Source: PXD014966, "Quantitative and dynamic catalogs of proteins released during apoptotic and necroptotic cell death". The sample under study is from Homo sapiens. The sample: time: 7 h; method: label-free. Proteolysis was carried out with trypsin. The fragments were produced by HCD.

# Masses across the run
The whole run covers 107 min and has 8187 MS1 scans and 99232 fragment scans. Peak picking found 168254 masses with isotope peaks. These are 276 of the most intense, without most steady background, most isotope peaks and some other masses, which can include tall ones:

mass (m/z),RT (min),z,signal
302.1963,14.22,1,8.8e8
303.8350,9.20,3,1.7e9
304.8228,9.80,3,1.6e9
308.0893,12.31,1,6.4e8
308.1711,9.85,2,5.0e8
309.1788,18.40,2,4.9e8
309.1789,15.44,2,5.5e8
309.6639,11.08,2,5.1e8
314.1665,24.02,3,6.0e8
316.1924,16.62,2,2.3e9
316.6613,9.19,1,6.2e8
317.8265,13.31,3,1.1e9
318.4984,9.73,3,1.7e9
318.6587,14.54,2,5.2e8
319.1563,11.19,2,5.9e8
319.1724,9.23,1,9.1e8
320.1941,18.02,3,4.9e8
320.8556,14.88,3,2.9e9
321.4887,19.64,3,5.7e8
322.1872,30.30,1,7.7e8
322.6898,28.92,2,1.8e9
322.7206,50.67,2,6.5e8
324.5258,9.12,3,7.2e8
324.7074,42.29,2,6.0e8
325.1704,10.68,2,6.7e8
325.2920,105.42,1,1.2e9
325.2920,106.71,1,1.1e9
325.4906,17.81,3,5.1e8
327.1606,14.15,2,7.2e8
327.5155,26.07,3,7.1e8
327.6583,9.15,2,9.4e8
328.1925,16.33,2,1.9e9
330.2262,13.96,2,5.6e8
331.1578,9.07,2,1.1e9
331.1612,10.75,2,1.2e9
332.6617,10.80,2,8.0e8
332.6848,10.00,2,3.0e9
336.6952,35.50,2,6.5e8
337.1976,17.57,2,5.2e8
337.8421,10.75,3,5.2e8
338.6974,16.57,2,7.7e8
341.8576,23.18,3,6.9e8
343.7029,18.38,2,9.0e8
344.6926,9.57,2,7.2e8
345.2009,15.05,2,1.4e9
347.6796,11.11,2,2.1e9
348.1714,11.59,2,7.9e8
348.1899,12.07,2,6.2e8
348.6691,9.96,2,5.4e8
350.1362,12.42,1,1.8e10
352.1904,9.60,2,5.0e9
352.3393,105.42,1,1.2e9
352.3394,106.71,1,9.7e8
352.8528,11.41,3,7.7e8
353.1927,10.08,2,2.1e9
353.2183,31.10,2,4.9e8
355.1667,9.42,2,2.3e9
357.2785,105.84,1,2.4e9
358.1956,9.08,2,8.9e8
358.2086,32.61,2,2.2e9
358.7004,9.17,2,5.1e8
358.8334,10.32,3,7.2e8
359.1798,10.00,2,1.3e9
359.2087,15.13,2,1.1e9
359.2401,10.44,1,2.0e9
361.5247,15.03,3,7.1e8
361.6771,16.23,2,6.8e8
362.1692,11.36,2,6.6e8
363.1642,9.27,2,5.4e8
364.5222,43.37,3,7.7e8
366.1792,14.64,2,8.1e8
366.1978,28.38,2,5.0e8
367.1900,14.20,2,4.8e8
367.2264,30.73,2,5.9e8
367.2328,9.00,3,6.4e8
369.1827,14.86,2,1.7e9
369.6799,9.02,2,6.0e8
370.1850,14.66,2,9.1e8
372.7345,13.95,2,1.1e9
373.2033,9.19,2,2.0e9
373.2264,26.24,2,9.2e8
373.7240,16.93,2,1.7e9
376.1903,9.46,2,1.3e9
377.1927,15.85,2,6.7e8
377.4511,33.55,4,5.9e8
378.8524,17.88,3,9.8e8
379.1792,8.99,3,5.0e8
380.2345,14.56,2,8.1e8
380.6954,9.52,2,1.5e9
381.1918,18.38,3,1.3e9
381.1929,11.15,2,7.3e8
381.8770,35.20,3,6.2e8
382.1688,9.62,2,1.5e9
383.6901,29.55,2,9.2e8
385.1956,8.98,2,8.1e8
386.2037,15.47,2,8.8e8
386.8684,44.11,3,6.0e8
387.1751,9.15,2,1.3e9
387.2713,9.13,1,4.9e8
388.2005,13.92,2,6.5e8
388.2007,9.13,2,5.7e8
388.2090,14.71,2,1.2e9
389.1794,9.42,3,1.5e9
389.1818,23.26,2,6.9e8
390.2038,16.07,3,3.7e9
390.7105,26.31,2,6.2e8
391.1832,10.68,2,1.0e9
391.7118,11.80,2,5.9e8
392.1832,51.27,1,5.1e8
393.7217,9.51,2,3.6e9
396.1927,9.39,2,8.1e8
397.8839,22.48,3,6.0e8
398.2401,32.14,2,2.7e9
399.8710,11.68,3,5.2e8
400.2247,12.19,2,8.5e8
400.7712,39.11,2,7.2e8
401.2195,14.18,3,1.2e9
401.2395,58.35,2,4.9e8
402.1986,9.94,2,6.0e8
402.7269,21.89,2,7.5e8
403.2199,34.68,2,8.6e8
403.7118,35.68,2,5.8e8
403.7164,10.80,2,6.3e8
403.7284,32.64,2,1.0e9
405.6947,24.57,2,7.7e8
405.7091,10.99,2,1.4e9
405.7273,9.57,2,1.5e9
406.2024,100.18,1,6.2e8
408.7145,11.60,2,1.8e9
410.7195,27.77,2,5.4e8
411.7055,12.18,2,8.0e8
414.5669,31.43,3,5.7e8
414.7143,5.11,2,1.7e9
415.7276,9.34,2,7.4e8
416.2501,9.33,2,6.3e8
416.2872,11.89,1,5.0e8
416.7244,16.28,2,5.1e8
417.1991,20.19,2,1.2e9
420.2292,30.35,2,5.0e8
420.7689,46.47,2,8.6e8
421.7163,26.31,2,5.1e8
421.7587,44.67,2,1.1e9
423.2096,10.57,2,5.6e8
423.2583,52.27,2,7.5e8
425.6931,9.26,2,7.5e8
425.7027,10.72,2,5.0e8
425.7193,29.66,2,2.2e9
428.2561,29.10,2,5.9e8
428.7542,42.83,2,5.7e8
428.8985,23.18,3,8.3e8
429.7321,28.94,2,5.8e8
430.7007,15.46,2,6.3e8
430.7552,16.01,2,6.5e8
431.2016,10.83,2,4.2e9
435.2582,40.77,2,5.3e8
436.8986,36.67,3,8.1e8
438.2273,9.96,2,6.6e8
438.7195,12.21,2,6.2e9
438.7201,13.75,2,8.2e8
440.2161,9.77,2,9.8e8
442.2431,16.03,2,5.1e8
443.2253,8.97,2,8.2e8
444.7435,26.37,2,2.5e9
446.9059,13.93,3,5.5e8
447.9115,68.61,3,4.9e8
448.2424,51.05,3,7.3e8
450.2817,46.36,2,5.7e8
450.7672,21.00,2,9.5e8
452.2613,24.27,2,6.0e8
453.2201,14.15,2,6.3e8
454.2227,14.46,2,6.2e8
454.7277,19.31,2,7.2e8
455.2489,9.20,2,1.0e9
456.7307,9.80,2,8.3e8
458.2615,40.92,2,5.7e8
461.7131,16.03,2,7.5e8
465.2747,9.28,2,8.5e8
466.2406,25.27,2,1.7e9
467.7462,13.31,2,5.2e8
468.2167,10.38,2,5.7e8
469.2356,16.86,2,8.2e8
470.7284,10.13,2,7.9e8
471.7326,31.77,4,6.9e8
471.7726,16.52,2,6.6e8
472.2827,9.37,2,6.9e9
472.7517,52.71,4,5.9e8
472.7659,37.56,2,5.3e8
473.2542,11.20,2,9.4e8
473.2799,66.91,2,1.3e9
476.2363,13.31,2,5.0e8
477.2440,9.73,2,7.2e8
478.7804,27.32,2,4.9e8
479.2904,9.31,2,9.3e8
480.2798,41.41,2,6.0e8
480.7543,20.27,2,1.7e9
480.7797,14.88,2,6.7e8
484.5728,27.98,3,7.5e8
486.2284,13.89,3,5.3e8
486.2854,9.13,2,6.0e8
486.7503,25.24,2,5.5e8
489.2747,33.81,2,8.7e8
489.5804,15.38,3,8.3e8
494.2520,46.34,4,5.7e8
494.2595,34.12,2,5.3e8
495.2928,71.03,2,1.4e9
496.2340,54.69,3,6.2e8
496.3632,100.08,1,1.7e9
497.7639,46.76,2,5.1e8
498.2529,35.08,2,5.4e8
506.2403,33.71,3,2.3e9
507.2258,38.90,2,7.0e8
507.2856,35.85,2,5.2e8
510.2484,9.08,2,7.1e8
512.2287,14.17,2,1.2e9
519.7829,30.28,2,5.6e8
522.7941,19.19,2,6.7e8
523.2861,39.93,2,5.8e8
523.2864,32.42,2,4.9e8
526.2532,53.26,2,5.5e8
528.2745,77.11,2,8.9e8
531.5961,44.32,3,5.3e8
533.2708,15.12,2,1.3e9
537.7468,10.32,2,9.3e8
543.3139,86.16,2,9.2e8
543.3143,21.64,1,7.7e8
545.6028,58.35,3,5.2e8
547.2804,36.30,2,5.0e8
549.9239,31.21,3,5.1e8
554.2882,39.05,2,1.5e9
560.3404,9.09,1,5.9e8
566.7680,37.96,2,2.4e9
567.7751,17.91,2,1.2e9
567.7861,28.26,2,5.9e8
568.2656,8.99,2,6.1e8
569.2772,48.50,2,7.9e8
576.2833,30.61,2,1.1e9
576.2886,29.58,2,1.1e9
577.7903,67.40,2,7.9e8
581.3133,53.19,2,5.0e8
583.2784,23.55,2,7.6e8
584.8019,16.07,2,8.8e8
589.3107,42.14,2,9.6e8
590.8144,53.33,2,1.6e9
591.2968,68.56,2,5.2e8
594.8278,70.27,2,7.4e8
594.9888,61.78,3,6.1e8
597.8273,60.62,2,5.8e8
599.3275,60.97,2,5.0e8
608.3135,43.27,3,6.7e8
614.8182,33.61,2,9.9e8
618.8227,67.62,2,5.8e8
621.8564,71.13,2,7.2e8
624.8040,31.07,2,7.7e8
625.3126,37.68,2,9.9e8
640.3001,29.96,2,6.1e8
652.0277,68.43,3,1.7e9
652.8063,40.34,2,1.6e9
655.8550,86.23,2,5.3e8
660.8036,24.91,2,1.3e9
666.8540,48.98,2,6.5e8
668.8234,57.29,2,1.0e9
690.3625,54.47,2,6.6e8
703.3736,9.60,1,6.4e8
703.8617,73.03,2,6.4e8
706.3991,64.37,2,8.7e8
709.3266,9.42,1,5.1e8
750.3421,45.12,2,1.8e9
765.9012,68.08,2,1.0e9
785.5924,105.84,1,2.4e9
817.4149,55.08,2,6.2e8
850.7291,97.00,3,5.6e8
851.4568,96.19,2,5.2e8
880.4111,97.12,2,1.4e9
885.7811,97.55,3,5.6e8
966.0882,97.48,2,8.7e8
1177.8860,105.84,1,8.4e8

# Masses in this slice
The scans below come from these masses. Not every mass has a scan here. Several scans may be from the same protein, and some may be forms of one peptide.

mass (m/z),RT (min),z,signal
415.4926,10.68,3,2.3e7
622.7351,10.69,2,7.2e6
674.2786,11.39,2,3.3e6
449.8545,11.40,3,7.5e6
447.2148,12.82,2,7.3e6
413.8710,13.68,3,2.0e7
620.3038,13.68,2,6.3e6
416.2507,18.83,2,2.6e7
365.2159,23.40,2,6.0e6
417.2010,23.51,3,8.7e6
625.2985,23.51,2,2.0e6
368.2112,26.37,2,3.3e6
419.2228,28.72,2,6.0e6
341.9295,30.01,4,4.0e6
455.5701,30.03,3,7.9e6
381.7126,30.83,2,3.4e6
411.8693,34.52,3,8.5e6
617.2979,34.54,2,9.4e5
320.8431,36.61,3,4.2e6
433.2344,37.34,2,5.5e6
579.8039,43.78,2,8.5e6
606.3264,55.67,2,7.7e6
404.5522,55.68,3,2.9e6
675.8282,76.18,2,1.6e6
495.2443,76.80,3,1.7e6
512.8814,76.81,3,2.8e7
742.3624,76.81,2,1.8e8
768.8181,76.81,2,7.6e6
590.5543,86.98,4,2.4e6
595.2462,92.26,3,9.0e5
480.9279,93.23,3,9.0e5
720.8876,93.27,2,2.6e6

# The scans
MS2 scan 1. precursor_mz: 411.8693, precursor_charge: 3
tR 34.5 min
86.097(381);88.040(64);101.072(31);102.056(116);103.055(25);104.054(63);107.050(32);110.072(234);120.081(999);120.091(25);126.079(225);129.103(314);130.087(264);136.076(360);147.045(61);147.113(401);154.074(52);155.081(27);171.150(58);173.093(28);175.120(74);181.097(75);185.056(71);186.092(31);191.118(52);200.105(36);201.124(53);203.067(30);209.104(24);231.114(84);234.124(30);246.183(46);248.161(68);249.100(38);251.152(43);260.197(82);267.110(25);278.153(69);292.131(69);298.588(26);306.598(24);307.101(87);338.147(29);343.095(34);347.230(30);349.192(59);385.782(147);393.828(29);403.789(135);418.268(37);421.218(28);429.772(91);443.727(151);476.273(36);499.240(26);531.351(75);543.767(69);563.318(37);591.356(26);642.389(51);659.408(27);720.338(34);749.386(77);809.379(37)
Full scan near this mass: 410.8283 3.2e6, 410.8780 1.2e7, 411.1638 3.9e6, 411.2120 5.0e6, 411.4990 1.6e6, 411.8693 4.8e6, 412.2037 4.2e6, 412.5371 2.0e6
Annotation:
147.113 y1 +K
278.153 y2 +M
349.192 y3 +A
563.318 y5 +TL
749.386 y7 +GE
443.727 y8 2+ +H
543.767 y10 2+ +AE
129.103 y1-H2O
130.087 y1-NH3
499.240 y9-H2O 2+
191.118 a2
249.100 int EH-H2O
267.110 int EH
338.147 int AEH
86.097 imm(L/I)
102.056 imm(E)
104.054 imm(M)
110.072 imm(H)
120.081 imm(F)
Peptide matches:
1) FAEHGETLAMK: very strong
Likely interfering peptide: YQIAVTK, 2+, precursor 411.74. Ions: y2 248.161, b2 292.131, y3 347.230, y4 418.268, y5 531.351, y6 659.408

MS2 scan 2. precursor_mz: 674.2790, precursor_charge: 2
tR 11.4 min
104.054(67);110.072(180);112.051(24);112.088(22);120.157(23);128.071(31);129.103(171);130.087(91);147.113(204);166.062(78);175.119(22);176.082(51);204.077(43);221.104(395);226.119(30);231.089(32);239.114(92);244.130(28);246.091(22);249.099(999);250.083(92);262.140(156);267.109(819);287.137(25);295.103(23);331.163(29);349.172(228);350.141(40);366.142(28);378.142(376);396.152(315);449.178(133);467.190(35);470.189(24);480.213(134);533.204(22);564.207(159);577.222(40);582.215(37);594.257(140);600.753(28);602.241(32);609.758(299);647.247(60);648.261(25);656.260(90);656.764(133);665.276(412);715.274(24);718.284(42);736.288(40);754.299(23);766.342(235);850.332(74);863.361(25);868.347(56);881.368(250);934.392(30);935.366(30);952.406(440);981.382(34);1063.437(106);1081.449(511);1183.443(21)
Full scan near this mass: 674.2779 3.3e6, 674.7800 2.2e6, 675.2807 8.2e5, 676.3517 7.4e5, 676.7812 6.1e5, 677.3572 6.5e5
Annotation:
147.113 y1 +K
262.140 y2 +D
349.172 y3 +S
480.213 y4 +M
594.257 y5 +N
766.342 y7 +TA
881.368 y8 +D
952.406 y9 +A
1081.449 y10 +E
609.758 y11 2+ +H
267.109 b2 +EH
396.152 b3 +E
467.190 b4 +A
582.215 b5 +D
754.299 b7 +TA
868.347 b8 +N
129.103 y1-H2O
130.087 y1-NH3
244.130 y2-H2O
331.163 y3-H2O
648.261 y6-NH3
863.361 y8-H2O
934.392 y9-H2O
1063.437 y10-H2O
600.753 y11-H2O 2+
249.099 b2-H2O
378.142 b3-H2O
449.178 b4-H2O
564.207 b5-H2O
736.288 b7-H2O
850.332 b8-H2O
981.382 b9-H2O
1183.443 b11-H2O
239.114 a2
665.276 precursor-H2O 2+
246.091 int NM
287.137 int TAN
104.054 imm(M)
110.072 imm(H)
Peptide matches:
1) EHEADTANMSDK: very strong

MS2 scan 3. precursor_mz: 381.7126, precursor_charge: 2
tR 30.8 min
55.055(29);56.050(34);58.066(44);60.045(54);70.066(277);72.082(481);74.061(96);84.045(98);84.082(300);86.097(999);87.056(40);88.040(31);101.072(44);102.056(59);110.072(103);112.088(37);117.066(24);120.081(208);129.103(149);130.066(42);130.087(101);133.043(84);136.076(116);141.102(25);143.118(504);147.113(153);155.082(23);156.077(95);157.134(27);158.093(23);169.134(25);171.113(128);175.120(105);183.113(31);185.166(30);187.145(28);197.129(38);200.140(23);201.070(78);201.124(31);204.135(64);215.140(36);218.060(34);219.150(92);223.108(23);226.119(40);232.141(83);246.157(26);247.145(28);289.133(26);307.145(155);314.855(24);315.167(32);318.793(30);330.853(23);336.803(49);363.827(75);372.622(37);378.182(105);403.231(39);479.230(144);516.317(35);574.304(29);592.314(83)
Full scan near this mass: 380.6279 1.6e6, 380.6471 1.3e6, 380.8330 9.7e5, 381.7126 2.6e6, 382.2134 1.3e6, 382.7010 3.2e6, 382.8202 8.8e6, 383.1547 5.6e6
Annotation:
147.113 y1 +K
307.145 y2 +C(+57.02)
378.182 y3 +A
479.230 y4 +T
592.314 y5 +L
171.113 b2 +GL
129.103 y1-H2O
130.087 y1-NH3
289.133 y2-H2O
574.304 y5-H2O
143.118 a2
74.061 imm(T)
84.082 imm(K-NH3)
86.097 imm(L/I)
133.043 imm(C(cam))
Peptide matches:
1) GLLTAC(+57.02)K: very strong

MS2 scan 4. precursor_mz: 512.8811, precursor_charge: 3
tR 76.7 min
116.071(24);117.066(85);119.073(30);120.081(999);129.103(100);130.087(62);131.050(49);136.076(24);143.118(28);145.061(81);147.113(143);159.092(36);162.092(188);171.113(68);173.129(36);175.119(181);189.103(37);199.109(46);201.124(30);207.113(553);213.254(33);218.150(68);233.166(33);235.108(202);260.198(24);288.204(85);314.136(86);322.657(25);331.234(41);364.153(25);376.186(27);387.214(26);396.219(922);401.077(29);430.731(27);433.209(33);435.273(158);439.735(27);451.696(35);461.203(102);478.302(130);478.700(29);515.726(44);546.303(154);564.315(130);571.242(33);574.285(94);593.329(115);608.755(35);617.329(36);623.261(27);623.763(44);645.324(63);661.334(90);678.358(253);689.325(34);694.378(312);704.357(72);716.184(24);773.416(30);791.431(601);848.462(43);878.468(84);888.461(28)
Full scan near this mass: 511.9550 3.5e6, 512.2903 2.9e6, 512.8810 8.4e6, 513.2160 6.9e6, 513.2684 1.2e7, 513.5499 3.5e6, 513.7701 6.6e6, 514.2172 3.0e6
Annotation:
175.119 y1 +R
288.204 y2 +L
435.273 y3 +F
564.315 y4 +E
678.358 y5 +N
848.462 y7 +GI
623.261 y10 2+ +SE(+52.91)Q
145.061 b2 +GS
546.303 y4-H2O
661.334 y5-NH3
117.066 a2
143.118 int GI-CO
171.113 int GI
207.113 int SF-CO
235.108 int SF
120.081 imm(F)
Peptide matches:
1) GSFSEQGINEFLR with an iron(III) ion in place of three protons (+52.911 Da) (unlocalised): strong

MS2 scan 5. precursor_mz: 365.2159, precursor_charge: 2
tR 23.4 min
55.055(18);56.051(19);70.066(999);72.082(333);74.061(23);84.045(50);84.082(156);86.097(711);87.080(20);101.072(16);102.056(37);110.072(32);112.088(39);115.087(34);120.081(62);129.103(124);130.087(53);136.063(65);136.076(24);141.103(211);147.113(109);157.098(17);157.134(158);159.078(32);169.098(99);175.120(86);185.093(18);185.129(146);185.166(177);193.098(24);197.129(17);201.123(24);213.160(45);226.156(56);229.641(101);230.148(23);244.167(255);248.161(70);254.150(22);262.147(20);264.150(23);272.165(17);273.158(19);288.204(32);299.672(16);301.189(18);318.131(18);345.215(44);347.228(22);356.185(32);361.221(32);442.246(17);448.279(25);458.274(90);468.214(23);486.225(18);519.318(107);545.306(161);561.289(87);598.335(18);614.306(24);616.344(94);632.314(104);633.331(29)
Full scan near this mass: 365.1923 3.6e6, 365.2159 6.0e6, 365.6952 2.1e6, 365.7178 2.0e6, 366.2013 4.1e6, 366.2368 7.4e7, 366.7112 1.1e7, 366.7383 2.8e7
Annotation:
175.120 y1 +R
361.221 y3 +VS
458.274 y4 +P
229.641 y4 2+
545.306 y5 +S
273.158 y5 2+
616.344 y6 +A
185.129 b2 +IA
272.165 b3 +S
264.150 y5-H2O 2+
598.335 y6-H2O
299.672 y6-H2O 2+
254.150 b3-H2O
157.134 a2
244.167 a3
157.098 int SP-CO
159.078 int AS
185.093 int SP
197.129 int PV
70.066 imm(P)
72.082 imm(V)
86.097 imm(L/I)
112.088 imm(R-NH3)
Peptide matches:
1) IASPVSR: very strong

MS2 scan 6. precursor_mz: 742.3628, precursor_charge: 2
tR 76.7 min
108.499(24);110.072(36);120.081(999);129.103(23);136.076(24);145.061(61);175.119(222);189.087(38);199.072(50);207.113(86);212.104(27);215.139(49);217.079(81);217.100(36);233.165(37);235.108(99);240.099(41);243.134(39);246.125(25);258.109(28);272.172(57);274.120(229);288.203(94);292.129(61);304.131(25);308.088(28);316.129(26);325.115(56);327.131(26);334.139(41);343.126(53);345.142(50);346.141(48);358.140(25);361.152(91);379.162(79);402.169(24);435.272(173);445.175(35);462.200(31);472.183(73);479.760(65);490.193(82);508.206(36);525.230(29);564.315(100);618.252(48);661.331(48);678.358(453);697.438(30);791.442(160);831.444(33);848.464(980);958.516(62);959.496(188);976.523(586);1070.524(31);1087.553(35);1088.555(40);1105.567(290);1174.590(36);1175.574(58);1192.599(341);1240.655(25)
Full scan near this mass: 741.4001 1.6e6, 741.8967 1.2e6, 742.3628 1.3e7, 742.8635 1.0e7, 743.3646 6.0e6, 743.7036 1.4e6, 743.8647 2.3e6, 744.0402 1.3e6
Against scan 4, the neutral mass is about 52.91 Da lighter. Recurring here: that scan's b2, y1, y2, y3, y4, y5 and y7.
Annotation:
175.119 y1 +R
288.203 y2 +L
435.272 y3 +F
564.315 y4 +E
678.358 y5 +N
791.442 y6 +I
848.464 y7 +G
976.523 y8 +Q
1105.567 y9 +E
1192.599 y10 +S
145.061 b2 +GS
292.129 b3 +F
379.162 b4 +S
508.206 b5 +E
661.331 y5-NH3
831.444 y7-NH3
958.516 y8-H2O
959.496 y8-NH3
479.760 y8-H2O 2+
1087.553 y9-H2O
1174.590 y10-H2O
1175.574 y10-NH3
274.120 b3-H2O
361.152 b4-H2O
490.193 b5-H2O
618.252 b6-H2O
207.113 int SF-CO
217.100 int SF-H2O
235.108 int SF
240.099 int EQ-H2O
258.109 int EQ
327.131 int SEQ-H2O
345.142 int SEQ
120.081 imm(F)
1088.555 y9-H2O iso1
Peptide matches:
1) GSFSEQGINEFLR: very strong

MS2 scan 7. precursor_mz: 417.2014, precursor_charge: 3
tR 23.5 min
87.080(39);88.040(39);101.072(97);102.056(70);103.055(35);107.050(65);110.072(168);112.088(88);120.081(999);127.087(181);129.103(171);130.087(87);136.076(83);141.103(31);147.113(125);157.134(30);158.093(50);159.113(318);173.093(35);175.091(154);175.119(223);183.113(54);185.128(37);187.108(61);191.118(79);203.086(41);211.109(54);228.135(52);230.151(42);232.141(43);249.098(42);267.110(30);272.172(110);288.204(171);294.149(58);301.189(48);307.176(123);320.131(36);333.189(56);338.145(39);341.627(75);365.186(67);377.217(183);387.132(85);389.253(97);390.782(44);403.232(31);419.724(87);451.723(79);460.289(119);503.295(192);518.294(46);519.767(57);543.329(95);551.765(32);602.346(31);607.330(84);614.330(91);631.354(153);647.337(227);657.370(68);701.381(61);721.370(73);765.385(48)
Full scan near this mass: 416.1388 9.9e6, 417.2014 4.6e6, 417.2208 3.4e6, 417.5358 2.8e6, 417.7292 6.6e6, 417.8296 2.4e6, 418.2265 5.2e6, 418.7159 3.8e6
Against scan 1, this peptide measures about 16.00 Da heavier. The peaks in common include that scan's y1. Shifted by that mass, divided by the ion's charge: scan 1's y2 to 294.149, y3 to 365.186, y7 to 765.385, y8 2+ to 451.723, y10 2+ to 551.765.
Annotation:
147.113 y1 +K
294.149 y2 +M(+15.99)
365.186 y3 +A
765.385 y7
451.723 y8 2+ +H
551.765 y10 2+ +AE
129.103 y1-H2O
130.087 y1-NH3
230.151 y2-CH4SO
301.189 y3-CH4SO
701.381 y7-CH4SO
419.724 y8-CH4SO 2+
519.767 y10-CH4SO 2+
191.118 a2
338.145 int AEH
102.056 imm(E)
110.072 imm(H)
120.081 imm(F)
Peptide matches:
1) FAEHGETLAM(+15.99)K: very strong

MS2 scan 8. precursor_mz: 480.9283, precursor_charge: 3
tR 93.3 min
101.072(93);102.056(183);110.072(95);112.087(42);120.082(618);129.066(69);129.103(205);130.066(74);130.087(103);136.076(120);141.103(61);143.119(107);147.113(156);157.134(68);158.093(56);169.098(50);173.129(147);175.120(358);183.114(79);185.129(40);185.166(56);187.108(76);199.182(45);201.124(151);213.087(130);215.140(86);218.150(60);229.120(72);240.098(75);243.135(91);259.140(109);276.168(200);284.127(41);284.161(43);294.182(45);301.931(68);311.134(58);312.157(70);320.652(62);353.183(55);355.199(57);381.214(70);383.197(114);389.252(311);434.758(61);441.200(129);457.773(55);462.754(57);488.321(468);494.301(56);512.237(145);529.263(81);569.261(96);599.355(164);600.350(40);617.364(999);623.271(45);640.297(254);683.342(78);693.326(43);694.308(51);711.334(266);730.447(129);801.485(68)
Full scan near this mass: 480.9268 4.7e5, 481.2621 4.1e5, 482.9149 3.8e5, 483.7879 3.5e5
Annotation:
175.120 y1 +R
276.168 y2 +T
389.252 y3 +L
488.321 y4 +V
617.364 y5 +E
730.447 y6 +I
801.485 y7 +A
169.098 b2 +AP
284.127 b3 +D
383.197 b4 +V
512.237 b5 +E
640.297 b6 +Q
711.334 b7 +A
158.093 y1-NH3
259.140 y2-NH3
599.355 y5-H2O
623.271 b6-NH3
693.326 b7-H2O
694.308 b7-NH3
141.103 a2
355.199 a4
683.342 a7
157.134 int AI-CO
185.129 int AI
201.124 int VE-CO
213.087 int PD
215.140 int LT
229.120 int VE
243.135 int IE
312.157 int PDV
441.200 int PDVE
569.261 int PDVEQ
101.072 imm(Q)
102.056 imm(E)
112.087 imm(R-NH3)
Peptide matches:
1) APDVEQAIEVLTR: very strong

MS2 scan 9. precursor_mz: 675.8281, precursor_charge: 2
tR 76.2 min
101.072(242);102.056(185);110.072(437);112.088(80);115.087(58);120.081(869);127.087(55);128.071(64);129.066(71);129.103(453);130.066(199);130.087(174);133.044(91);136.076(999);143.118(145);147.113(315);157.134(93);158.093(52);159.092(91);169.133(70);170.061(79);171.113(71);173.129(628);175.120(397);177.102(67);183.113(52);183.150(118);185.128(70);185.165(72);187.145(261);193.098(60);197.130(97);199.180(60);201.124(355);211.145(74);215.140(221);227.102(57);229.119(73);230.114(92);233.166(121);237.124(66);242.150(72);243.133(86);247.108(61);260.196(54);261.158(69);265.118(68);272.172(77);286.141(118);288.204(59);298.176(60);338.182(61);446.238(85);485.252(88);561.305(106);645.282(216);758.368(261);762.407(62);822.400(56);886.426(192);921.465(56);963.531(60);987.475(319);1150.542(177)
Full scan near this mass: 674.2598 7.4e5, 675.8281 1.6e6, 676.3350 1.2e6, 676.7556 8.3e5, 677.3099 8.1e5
Annotation:
175.120 y1 +R
338.182 y2 +Y
485.252 y3 +F
645.282 y4 +C(+57.02)
758.368 y5 +L
886.426 y6 +Q
987.475 y7 +T
1150.542 y8 +Y
201.124 b2 +SL
158.093 y1-NH3
183.113 b2-H2O
173.129 a2
230.114 int TQ
237.124 int YT-CO
242.150 int QL
247.108 int YT-H2O
265.118 int YT
101.072 imm(Q)
112.088 imm(R-NH3)
120.081 imm(F)
133.044 imm(C(cam))
136.076 imm(Y)
Peptide matches:
1) SLYTQLC(+57.02)FYR: very strong

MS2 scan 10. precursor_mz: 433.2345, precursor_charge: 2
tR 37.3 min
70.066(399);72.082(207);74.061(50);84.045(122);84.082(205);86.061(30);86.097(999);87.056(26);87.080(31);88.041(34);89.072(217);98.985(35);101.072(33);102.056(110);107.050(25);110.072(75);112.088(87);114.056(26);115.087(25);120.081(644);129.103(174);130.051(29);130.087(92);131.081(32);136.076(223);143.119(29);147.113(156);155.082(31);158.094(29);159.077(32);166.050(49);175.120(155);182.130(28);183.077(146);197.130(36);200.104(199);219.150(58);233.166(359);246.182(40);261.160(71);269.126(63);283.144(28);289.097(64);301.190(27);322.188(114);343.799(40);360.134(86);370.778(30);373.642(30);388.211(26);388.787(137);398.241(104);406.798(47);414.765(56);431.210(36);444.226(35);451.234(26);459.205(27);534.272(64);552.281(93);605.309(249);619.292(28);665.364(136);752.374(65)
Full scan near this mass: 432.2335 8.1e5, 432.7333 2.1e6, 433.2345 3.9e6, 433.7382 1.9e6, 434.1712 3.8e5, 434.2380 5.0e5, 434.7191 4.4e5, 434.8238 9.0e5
Annotation:
147.113 y1 +K
246.182 y2 +V
534.272 y5 +GC(+57.02)A
605.309 y6 +A
752.374 y7 +F
261.160 b2 +LF
129.103 y1-H2O
130.087 y1-NH3
233.166 a2
289.097 int AGC(+57.02)
360.134 int AGC(+57.02)A
72.082 imm(V)
84.082 imm(K-NH3)
86.097 imm(L/I)
120.081 imm(F)
Peptide matches:
1) LFAGC(+57.02)AVK: very strong

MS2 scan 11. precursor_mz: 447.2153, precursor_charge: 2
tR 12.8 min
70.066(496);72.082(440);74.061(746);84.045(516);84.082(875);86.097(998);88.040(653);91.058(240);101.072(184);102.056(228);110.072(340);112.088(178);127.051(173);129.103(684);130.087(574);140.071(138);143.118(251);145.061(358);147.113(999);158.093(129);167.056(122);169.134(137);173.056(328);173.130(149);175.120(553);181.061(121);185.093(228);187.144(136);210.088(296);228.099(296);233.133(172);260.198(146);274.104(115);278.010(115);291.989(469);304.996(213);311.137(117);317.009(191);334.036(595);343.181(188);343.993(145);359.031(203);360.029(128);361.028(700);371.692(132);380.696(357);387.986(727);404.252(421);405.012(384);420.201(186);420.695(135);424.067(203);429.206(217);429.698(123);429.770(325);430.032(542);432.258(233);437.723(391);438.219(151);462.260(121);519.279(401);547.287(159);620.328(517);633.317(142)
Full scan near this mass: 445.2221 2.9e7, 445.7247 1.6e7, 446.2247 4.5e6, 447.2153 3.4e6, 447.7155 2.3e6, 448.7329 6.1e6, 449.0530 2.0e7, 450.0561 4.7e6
Annotation:
147.113 y1 +K
260.198 y2 +I
404.252 y4 +SG
519.279 y5 +D
620.328 y6 +T
173.056 b2 +DG
274.104 b3 +T
129.103 y1-H2O
130.087 y1-NH3
380.696 y8-H2O 2+
88.040 a1
145.061 a2
74.061 imm(T)
84.082 imm(K-NH3)
86.097 imm(L/I)
Peptide matches:
1) DGTTDSGIK: very strong

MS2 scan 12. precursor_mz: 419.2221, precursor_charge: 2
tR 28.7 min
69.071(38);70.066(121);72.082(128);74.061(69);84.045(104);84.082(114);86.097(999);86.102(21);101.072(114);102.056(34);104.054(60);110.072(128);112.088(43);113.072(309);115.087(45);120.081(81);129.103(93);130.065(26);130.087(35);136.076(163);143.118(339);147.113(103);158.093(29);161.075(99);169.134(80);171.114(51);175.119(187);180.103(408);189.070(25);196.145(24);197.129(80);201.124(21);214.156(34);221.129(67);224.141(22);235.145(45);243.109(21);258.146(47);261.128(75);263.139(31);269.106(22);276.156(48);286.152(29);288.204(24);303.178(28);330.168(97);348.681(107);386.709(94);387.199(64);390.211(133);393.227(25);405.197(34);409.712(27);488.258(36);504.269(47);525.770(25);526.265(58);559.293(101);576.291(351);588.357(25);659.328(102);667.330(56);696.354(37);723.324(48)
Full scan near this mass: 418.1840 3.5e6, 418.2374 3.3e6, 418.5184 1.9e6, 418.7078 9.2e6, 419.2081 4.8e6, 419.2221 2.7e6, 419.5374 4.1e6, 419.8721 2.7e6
Annotation:
147.113 y1 +K
276.156 y2 +E
405.197 y3 +E
504.269 y4 +V
667.330 y5 +Y
171.114 b2 +GL
129.103 y1-H2O
130.087 y1-NH3
258.146 y2-H2O
143.118 a2
72.082 imm(V)
84.045 imm(E-H2O)
84.082 imm(K-NH3)
86.097 imm(L/I)
102.056 imm(E)
136.076 imm(Y)
Peptide matches:
1) GLYVEEK: very strong

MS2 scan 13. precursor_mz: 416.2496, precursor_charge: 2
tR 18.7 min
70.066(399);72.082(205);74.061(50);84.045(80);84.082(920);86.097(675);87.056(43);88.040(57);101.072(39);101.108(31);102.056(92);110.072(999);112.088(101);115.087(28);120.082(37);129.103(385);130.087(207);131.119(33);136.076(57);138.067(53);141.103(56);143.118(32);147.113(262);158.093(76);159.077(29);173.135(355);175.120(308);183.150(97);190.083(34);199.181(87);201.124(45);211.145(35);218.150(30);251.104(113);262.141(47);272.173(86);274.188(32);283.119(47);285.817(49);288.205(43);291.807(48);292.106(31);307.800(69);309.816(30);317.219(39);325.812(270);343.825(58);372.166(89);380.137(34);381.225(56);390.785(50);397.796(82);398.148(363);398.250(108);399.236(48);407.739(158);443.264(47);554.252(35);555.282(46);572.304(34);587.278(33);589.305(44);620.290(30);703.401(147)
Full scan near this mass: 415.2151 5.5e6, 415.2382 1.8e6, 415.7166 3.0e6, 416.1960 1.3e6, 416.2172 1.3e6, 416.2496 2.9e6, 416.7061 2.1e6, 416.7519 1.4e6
Annotation:
147.113 y1 +K
317.219 y3 +GI
703.401 y7
572.304 b6
129.103 y1-H2O
130.087 y1-NH3
555.282 b6-NH3
101.108 a1
407.739 precursor-NH3 2+
84.045 imm(E-H2O)
84.082 imm(K-NH3)
86.097 imm(L/I)
102.056 imm(E)
Peptide matches:
1) KGESLGIK: weak

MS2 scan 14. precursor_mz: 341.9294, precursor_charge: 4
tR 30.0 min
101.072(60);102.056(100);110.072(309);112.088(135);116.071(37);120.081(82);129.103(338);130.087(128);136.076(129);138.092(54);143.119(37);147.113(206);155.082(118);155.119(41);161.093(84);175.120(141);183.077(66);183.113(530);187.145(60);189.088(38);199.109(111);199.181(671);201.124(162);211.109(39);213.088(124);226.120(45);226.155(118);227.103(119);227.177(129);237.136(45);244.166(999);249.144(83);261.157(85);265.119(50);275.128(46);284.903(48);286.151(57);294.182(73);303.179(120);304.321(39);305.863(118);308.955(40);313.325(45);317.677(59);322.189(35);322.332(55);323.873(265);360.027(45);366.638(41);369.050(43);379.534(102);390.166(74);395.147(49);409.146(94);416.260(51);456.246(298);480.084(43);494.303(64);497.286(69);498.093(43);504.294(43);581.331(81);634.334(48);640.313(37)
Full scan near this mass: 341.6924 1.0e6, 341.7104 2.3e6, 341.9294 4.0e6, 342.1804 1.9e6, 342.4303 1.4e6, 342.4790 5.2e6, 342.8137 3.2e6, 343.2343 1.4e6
Annotation:
147.113 y1 +K
261.157 y2 +N
497.286 y4 +HV
249.144 y4 2+
634.334 y5 +H
317.677 y5 2+
379.534 y9 3+
284.903 y9 4+
129.103 y1-H2O
130.087 y1-NH3
211.109 b2-H2O
102.056 a1
201.124 a2
110.072 imm(H)
136.076 imm(Y)
Peptide matches:
1) EVPEYLHHVNK: very strong

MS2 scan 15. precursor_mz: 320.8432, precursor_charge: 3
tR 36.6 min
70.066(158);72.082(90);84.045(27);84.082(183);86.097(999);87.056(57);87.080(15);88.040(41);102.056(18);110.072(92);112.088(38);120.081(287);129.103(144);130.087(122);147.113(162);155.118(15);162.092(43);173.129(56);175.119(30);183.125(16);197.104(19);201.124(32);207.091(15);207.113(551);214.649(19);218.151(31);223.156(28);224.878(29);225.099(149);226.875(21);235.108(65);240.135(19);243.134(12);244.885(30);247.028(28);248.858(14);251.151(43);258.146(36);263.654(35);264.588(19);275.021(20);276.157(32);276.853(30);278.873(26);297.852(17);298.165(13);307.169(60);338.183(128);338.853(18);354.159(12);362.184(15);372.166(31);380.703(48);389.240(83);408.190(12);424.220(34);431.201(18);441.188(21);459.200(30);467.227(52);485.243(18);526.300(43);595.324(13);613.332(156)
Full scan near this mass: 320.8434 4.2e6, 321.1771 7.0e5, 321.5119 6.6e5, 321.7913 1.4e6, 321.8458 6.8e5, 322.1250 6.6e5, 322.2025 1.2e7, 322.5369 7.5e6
Annotation:
147.113 y1 +K
276.157 y2 +E
389.240 y3 +I
526.300 y4 +H
263.654 y4 2+
613.332 y5 +S
307.169 y5 2+
380.703 y6 2+ +F
424.220 y7 2+ +S
201.124 b2 +LS
129.103 y1-H2O
130.087 y1-NH3
258.146 y2-H2O
595.324 y5-H2O
298.165 y5-H2O 2+
173.129 a2
197.104 int SH-CO
207.113 int SF-CO
223.156 int HI-CO
225.099 int SH
235.108 int SF
243.134 int IE
251.151 int HI
338.183 int SHI
354.159 int FSH-H2O
372.166 int FSH
459.200 int SFSH
467.227 int SHIE
84.045 imm(E-H2O)
84.082 imm(K-NH3)
86.097 imm(L/I)
102.056 imm(E)
110.072 imm(H)
120.081 imm(F)
Peptide matches:
1) LSFSHIEK: very strong

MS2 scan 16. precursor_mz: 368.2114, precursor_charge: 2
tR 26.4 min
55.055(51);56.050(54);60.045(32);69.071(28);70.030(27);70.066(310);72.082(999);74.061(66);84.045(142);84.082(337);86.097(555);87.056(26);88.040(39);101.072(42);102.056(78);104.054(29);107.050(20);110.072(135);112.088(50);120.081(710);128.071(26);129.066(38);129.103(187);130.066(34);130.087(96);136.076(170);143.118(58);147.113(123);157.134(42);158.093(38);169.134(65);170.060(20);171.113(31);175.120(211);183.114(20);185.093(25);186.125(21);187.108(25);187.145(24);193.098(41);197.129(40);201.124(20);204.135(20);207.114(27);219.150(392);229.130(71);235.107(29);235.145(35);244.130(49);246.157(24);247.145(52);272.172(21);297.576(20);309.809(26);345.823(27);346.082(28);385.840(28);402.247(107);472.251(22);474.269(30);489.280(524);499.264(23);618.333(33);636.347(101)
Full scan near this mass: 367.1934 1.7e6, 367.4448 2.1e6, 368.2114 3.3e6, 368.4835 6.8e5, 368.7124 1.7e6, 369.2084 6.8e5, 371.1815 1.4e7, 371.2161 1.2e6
Annotation:
175.120 y1 +R
246.157 y2 +A
402.247 y4 +GV
489.280 y5 +S
636.347 y6 +F
247.145 b2 +VF
158.093 y1-NH3
618.333 y6-H2O
219.150 a2
143.118 int VA-CO
171.113 int VA
207.114 int FS-CO
235.107 int FS
244.130 int SGV
60.045 imm(S)
72.082 imm(V)
112.088 imm(R-NH3)
120.081 imm(F)
Peptide matches:
1) VFSGVAR: strong

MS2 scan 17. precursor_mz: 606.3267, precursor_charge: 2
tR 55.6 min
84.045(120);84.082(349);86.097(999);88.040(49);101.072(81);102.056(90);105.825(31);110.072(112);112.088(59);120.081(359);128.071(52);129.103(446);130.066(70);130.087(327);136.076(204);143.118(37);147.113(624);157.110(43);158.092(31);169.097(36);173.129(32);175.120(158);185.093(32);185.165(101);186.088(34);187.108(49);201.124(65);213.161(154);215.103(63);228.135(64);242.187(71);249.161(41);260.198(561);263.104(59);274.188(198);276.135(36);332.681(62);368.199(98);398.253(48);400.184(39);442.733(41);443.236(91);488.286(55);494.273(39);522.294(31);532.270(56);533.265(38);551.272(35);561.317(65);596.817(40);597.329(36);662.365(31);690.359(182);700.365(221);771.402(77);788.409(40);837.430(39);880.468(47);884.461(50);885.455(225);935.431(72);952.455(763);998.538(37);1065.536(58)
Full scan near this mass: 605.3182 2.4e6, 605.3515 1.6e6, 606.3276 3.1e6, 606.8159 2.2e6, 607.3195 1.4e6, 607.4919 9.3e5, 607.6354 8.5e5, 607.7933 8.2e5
Annotation:
147.113 y1 +K
260.198 y2 +I
522.294 y4 +FD
398.253 b3 +RQL
561.317 b4 +Y
690.359 b5 +E
837.430 b6 +F
952.455 b7 +D
1065.536 b8 +I
129.103 y1-H2O
130.087 y1-NH3
242.187 y2-H2O
935.431 b7-NH3
662.365 a5
263.104 int FD
84.045 imm(E-H2O)
84.082 imm(K-NH3)
86.097 imm(L/I)
88.040 imm(D)
101.072 imm(Q)
102.056 imm(E)
112.088 imm(R-NH3)
120.081 imm(F)
136.076 imm(Y)
Peptide matches:
1) RQLYEFDIK: very strong

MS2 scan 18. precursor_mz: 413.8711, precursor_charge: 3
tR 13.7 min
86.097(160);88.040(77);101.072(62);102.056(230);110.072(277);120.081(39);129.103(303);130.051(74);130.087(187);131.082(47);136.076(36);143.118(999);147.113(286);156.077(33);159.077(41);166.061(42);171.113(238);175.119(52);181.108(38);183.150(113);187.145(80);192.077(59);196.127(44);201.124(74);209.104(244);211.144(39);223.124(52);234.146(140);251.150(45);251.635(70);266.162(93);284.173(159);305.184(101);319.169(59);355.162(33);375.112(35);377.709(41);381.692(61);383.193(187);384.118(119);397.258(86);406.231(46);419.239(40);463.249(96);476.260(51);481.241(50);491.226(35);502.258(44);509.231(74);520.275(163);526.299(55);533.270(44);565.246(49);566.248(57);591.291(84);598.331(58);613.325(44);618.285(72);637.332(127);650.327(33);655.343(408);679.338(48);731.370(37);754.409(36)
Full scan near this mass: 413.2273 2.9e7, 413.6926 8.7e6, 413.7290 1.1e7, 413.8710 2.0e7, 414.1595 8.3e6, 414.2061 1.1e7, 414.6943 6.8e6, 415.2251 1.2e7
Annotation:
147.113 y1 +K
234.146 y2 +S
305.184 y3 +A
406.231 y4 +T
463.249 y5 +G
520.275 y6 +G
209.104 b2 +AH
419.239 b4 +PL
476.260 b5 +G
591.291 b6 +D
129.103 y1-H2O
130.087 y1-NH3
223.124 y5-H2O 2+
502.258 y6-H2O
251.635 y6-H2O 2+
181.108 a2
383.193 int PLGD
86.097 imm(L/I)
88.040 imm(D)
102.056 imm(E)
110.072 imm(H)
Peptide matches:
1) AHPLGDEGGTASK: very strong

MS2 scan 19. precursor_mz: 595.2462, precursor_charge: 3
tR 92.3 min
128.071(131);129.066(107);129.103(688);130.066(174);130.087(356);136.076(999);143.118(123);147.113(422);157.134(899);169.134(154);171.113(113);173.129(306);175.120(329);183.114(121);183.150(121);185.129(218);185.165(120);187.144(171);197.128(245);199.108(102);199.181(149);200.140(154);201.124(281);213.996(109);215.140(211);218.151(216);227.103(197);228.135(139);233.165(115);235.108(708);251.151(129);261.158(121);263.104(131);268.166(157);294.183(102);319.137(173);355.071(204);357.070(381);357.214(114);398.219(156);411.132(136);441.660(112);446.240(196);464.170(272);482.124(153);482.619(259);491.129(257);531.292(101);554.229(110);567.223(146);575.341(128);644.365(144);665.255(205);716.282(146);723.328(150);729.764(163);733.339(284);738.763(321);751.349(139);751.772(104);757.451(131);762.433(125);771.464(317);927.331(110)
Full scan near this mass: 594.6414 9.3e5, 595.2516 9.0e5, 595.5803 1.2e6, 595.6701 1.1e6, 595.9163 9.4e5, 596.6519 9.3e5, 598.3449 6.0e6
Annotation: nothing assigned
Peptide matches: not identified

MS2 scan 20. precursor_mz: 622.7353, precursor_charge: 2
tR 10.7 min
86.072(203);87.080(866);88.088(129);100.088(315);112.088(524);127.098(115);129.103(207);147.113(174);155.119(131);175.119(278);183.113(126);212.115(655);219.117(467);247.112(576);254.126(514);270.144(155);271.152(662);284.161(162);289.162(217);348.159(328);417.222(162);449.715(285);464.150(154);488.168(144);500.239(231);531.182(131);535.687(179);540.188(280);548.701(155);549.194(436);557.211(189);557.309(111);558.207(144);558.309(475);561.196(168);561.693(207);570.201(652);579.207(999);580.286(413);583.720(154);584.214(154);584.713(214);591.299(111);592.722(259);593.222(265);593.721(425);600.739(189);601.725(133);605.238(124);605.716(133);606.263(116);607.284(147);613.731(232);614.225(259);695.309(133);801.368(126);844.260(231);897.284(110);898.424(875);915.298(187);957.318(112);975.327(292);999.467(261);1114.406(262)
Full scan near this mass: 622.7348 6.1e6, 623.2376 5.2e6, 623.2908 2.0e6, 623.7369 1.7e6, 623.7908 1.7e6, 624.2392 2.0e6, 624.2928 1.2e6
Annotation:
175.119 y1 +R
289.162 y3 +GG
417.222 y4 +Q
580.286 y5 +Y
695.309 y6 +D
348.159 y6 2+
271.152 b2 +NR
254.126 b2-NH3
613.731 precursor-H2O 2+
614.225 precursor-NH3 2+
112.088 imm(R-NH3)
Peptide matches:
1) NRPEDYQGGR plus an iron(III) ion in place of three protons (+52.911 Da), site not determined: strong

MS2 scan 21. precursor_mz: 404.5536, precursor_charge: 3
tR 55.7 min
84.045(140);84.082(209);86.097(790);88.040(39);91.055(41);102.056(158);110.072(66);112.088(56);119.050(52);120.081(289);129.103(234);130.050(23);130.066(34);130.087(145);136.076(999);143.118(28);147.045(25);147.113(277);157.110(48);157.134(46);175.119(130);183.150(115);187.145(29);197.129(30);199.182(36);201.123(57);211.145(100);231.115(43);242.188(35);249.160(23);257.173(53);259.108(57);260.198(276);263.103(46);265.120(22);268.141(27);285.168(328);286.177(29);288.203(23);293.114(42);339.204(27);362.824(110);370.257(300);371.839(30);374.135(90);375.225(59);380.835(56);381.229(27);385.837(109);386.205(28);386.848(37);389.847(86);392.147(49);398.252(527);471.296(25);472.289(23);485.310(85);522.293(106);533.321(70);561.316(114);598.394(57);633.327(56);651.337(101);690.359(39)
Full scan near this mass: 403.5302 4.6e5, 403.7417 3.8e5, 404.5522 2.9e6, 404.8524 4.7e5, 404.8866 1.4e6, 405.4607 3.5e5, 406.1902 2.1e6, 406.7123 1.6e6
Same neutral mass as scan 17, at another charge and at about the same time. The peaks in common include that scan's b3, b4, b5, y1, y2 and y4.
Annotation:
147.113 y1 +K
260.198 y2 +I
375.225 y3 +D
522.293 y4 +F
651.337 y5 +E
285.168 b2 +RQ
398.252 b3 +L
561.316 b4 +Y
690.359 b5 +E
129.103 y1-H2O
130.087 y1-NH3
242.188 y2-H2O
633.327 y5-H2O
268.141 b2-NH3
381.229 b3-NH3
257.173 a2
370.257 a3
533.321 a4
263.103 int FD
265.120 int YE-CO
293.114 int YE
374.135 int EFD-H2O
392.147 int EFD
84.045 imm(E-H2O)
84.082 imm(K-NH3)
86.097 imm(L/I)
88.040 imm(D)
102.056 imm(E)
112.088 imm(R-NH3)
120.081 imm(F)
136.076 imm(Y)
Peptide matches:
1) RQLYEFDIK: very strong

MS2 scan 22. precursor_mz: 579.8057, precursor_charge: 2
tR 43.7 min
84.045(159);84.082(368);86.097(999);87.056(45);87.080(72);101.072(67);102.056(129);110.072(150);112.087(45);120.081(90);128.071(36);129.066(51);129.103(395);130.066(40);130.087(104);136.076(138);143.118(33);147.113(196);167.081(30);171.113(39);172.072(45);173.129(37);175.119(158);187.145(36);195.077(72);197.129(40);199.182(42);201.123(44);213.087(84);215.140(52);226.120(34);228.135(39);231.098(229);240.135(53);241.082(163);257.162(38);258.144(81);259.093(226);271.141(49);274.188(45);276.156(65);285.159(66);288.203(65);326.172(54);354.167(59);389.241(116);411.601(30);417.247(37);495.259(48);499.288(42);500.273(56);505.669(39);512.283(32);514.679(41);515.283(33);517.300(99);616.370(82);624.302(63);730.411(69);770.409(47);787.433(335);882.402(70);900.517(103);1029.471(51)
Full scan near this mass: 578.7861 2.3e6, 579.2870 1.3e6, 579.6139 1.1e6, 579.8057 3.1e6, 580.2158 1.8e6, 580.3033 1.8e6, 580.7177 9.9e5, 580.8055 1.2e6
Annotation:
147.113 y1 +K
276.156 y2 +E
389.241 y3 +L
517.300 y4 +Q
616.370 y5 +V
730.411 y6 +N
787.433 y7 +G
900.517 y8 +I
515.283 y9 2+ +E
259.093 b2 +EE
129.103 y1-H2O
130.087 y1-NH3
258.144 y2-H2O
499.288 y4-H2O
500.273 y4-NH3
770.409 y7-NH3
241.082 b2-H2O
354.167 b3-H2O
624.302 b6-H2O
102.056 a1
231.098 a2
143.118 int IG-CO
171.113 int IG
172.072 int GN
228.135 int VQ
271.141 int GNV
285.159 int IGN
84.045 imm(E-H2O)
84.082 imm(K-NH3)
86.097 imm(L/I)
87.056 imm(N)
101.072 imm(Q)
Peptide matches:
1) EEIGNVQLEK: very strong

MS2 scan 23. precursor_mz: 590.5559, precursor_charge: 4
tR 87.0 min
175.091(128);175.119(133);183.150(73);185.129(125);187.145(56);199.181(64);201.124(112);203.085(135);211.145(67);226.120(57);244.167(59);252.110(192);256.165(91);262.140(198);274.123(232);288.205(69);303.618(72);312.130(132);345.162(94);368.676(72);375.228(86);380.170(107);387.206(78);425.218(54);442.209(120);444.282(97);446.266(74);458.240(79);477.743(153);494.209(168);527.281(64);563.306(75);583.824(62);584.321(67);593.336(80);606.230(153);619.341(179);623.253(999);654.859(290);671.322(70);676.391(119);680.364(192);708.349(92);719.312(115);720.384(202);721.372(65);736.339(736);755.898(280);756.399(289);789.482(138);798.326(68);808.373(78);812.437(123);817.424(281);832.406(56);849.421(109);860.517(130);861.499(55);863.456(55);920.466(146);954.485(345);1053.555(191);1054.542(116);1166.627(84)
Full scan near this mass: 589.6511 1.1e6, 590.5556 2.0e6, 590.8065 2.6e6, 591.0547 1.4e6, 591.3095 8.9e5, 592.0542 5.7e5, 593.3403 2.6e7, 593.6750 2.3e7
Annotation:
262.140 y2 +DK
375.228 y3 +L
446.266 y4 +A
593.336 y5 +F
680.364 y6 +S
817.424 y7 +H
954.485 y8 +H
477.743 y8 2+
1053.555 y9 +V
527.281 y9 2+
1166.627 y10 +L
583.824 y10 2+
619.341 y11 2+ +A
654.859 y12 2+ +A
720.384 y13 2+ +M
755.898 y14 2+ +A
812.437 y15 2+ +I
1054.542 y19 2+
252.110 b2 +NH
380.170 b3 +Q
494.209 b4 +N
623.253 b5 +E
312.130 b5 2+
736.339 b6 +I
368.676 b6 2+
849.421 b7 +I
425.218 b7 2+
920.466 b8 +A
606.230 b5-NH3
303.618 b5-NH3 2+
719.312 b6-NH3
832.406 b7-NH3
708.349 a6
175.091 int AM-CO
185.129 int IA
203.085 int AM
256.165 int AAL
274.123 int AMA
345.162 int AMAA
387.206 int IAMA
584.321 y10 2+ iso1
756.399 y14 2+ iso1
Peptide matches:
1) NHQNEIIAMAALVHHSFALDK: very strong

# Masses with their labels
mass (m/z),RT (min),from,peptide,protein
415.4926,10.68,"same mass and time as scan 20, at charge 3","NRPEDYQGGR, carrying an iron(III) ion in place of three protons (+52.911 Da) at an undetermined site",PDIA6
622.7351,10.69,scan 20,"NRPEDYQGGR and an iron(III) ion in place of three protons (+52.911 Da), position not fixed by the fragments",PDIA6
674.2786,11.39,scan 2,EHEADTANMSDK,NAA15
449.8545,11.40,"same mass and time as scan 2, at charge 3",EHEADTANMSDK,NAA15
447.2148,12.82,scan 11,DGTTDSGIK,RBM22
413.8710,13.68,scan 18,AHPLGDEGGTASK,C8orf33
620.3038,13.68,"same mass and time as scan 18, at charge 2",AHPLGDEGGTASK,C8orf33
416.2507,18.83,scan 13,KGESLGIK (uncertain),"CSRP1, if the peptide is right"
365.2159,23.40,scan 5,IASPVSR,POLA1
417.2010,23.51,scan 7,FAEHGETLAM(+15.99)K,NAA15 (or a close relative)
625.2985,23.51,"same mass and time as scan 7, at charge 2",FAEHGETLAM(+15.99)K,NAA15 (or a close relative)
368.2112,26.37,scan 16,VFSGVAR,EFL1
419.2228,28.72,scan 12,GLYVEEK,EFL1
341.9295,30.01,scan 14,EVPEYLHHVNK,CUL4B
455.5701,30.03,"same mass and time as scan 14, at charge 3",EVPEYLHHVNK,CUL4B
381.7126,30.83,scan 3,GLLTAC(+57.02)K,ASMTL
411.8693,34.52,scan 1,FAEHGETLAMK,NAA15 (or a close relative)
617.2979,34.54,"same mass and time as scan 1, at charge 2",FAEHGETLAMK,NAA15 (or a close relative)
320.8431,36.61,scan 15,LSFSHIEK,CGAS
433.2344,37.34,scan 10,LFAGC(+57.02)AVK,POLA1
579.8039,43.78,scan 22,EEIGNVQLEK,KTN1
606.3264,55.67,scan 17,RQLYEFDIK,GNS
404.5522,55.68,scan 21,RQLYEFDIK,GNS
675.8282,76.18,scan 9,SLYTQLC(+57.02)FYR,POLA1
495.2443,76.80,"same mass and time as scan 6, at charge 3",GSFSEQGINEFLR,PDIA6
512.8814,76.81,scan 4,"GSFSEQGINEFLR and an iron(III) ion in place of three protons (+52.911 Da), position not fixed by the fragments",PDIA6
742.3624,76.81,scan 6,GSFSEQGINEFLR,PDIA6
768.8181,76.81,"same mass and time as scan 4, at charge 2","GSFSEQGINEFLR and an iron(III) ion in place of three protons (+52.911 Da), position not fixed by the fragments",PDIA6
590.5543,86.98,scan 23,NHQNEIIAMAALVHHSFALDK,POLA1
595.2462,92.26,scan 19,not assigned,-
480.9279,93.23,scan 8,APDVEQAIEVLTR,CUX1
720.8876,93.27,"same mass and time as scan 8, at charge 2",APDVEQAIEVLTR,CUX1

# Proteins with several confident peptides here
- Scans 1, 2 and 7: 2 peptides of N-alpha-acetyltransferase 15, NatA auxiliary subunit (NAA15, Q9BXJ9). These scans cover residues 42-52 and 579-590 of its 866 residues. 1 of the peptides could also come from a close relative.
- Scans 4, 6 and 20: 2 peptides of Protein disulfide-isomerase A6 (PDIA6, Q15084). These scans cover residues 109-118 and 374-386 of its 440 residues.
- Scans 5, 9, 10 and 23: 4 peptides of DNA polymerase alpha catalytic subunit (POLA1, P09884). These scans cover residues 207-213, 552-572, 1387-1396 and 1454-1461 of its 1462 residues.
- Scans 12 and 16: 2 peptides of Elongation factor-like GTPase 1 (EFL1, Q7Z2Z2). These scans cover residues 511-517 and 1099-1105 of its 1120 residues.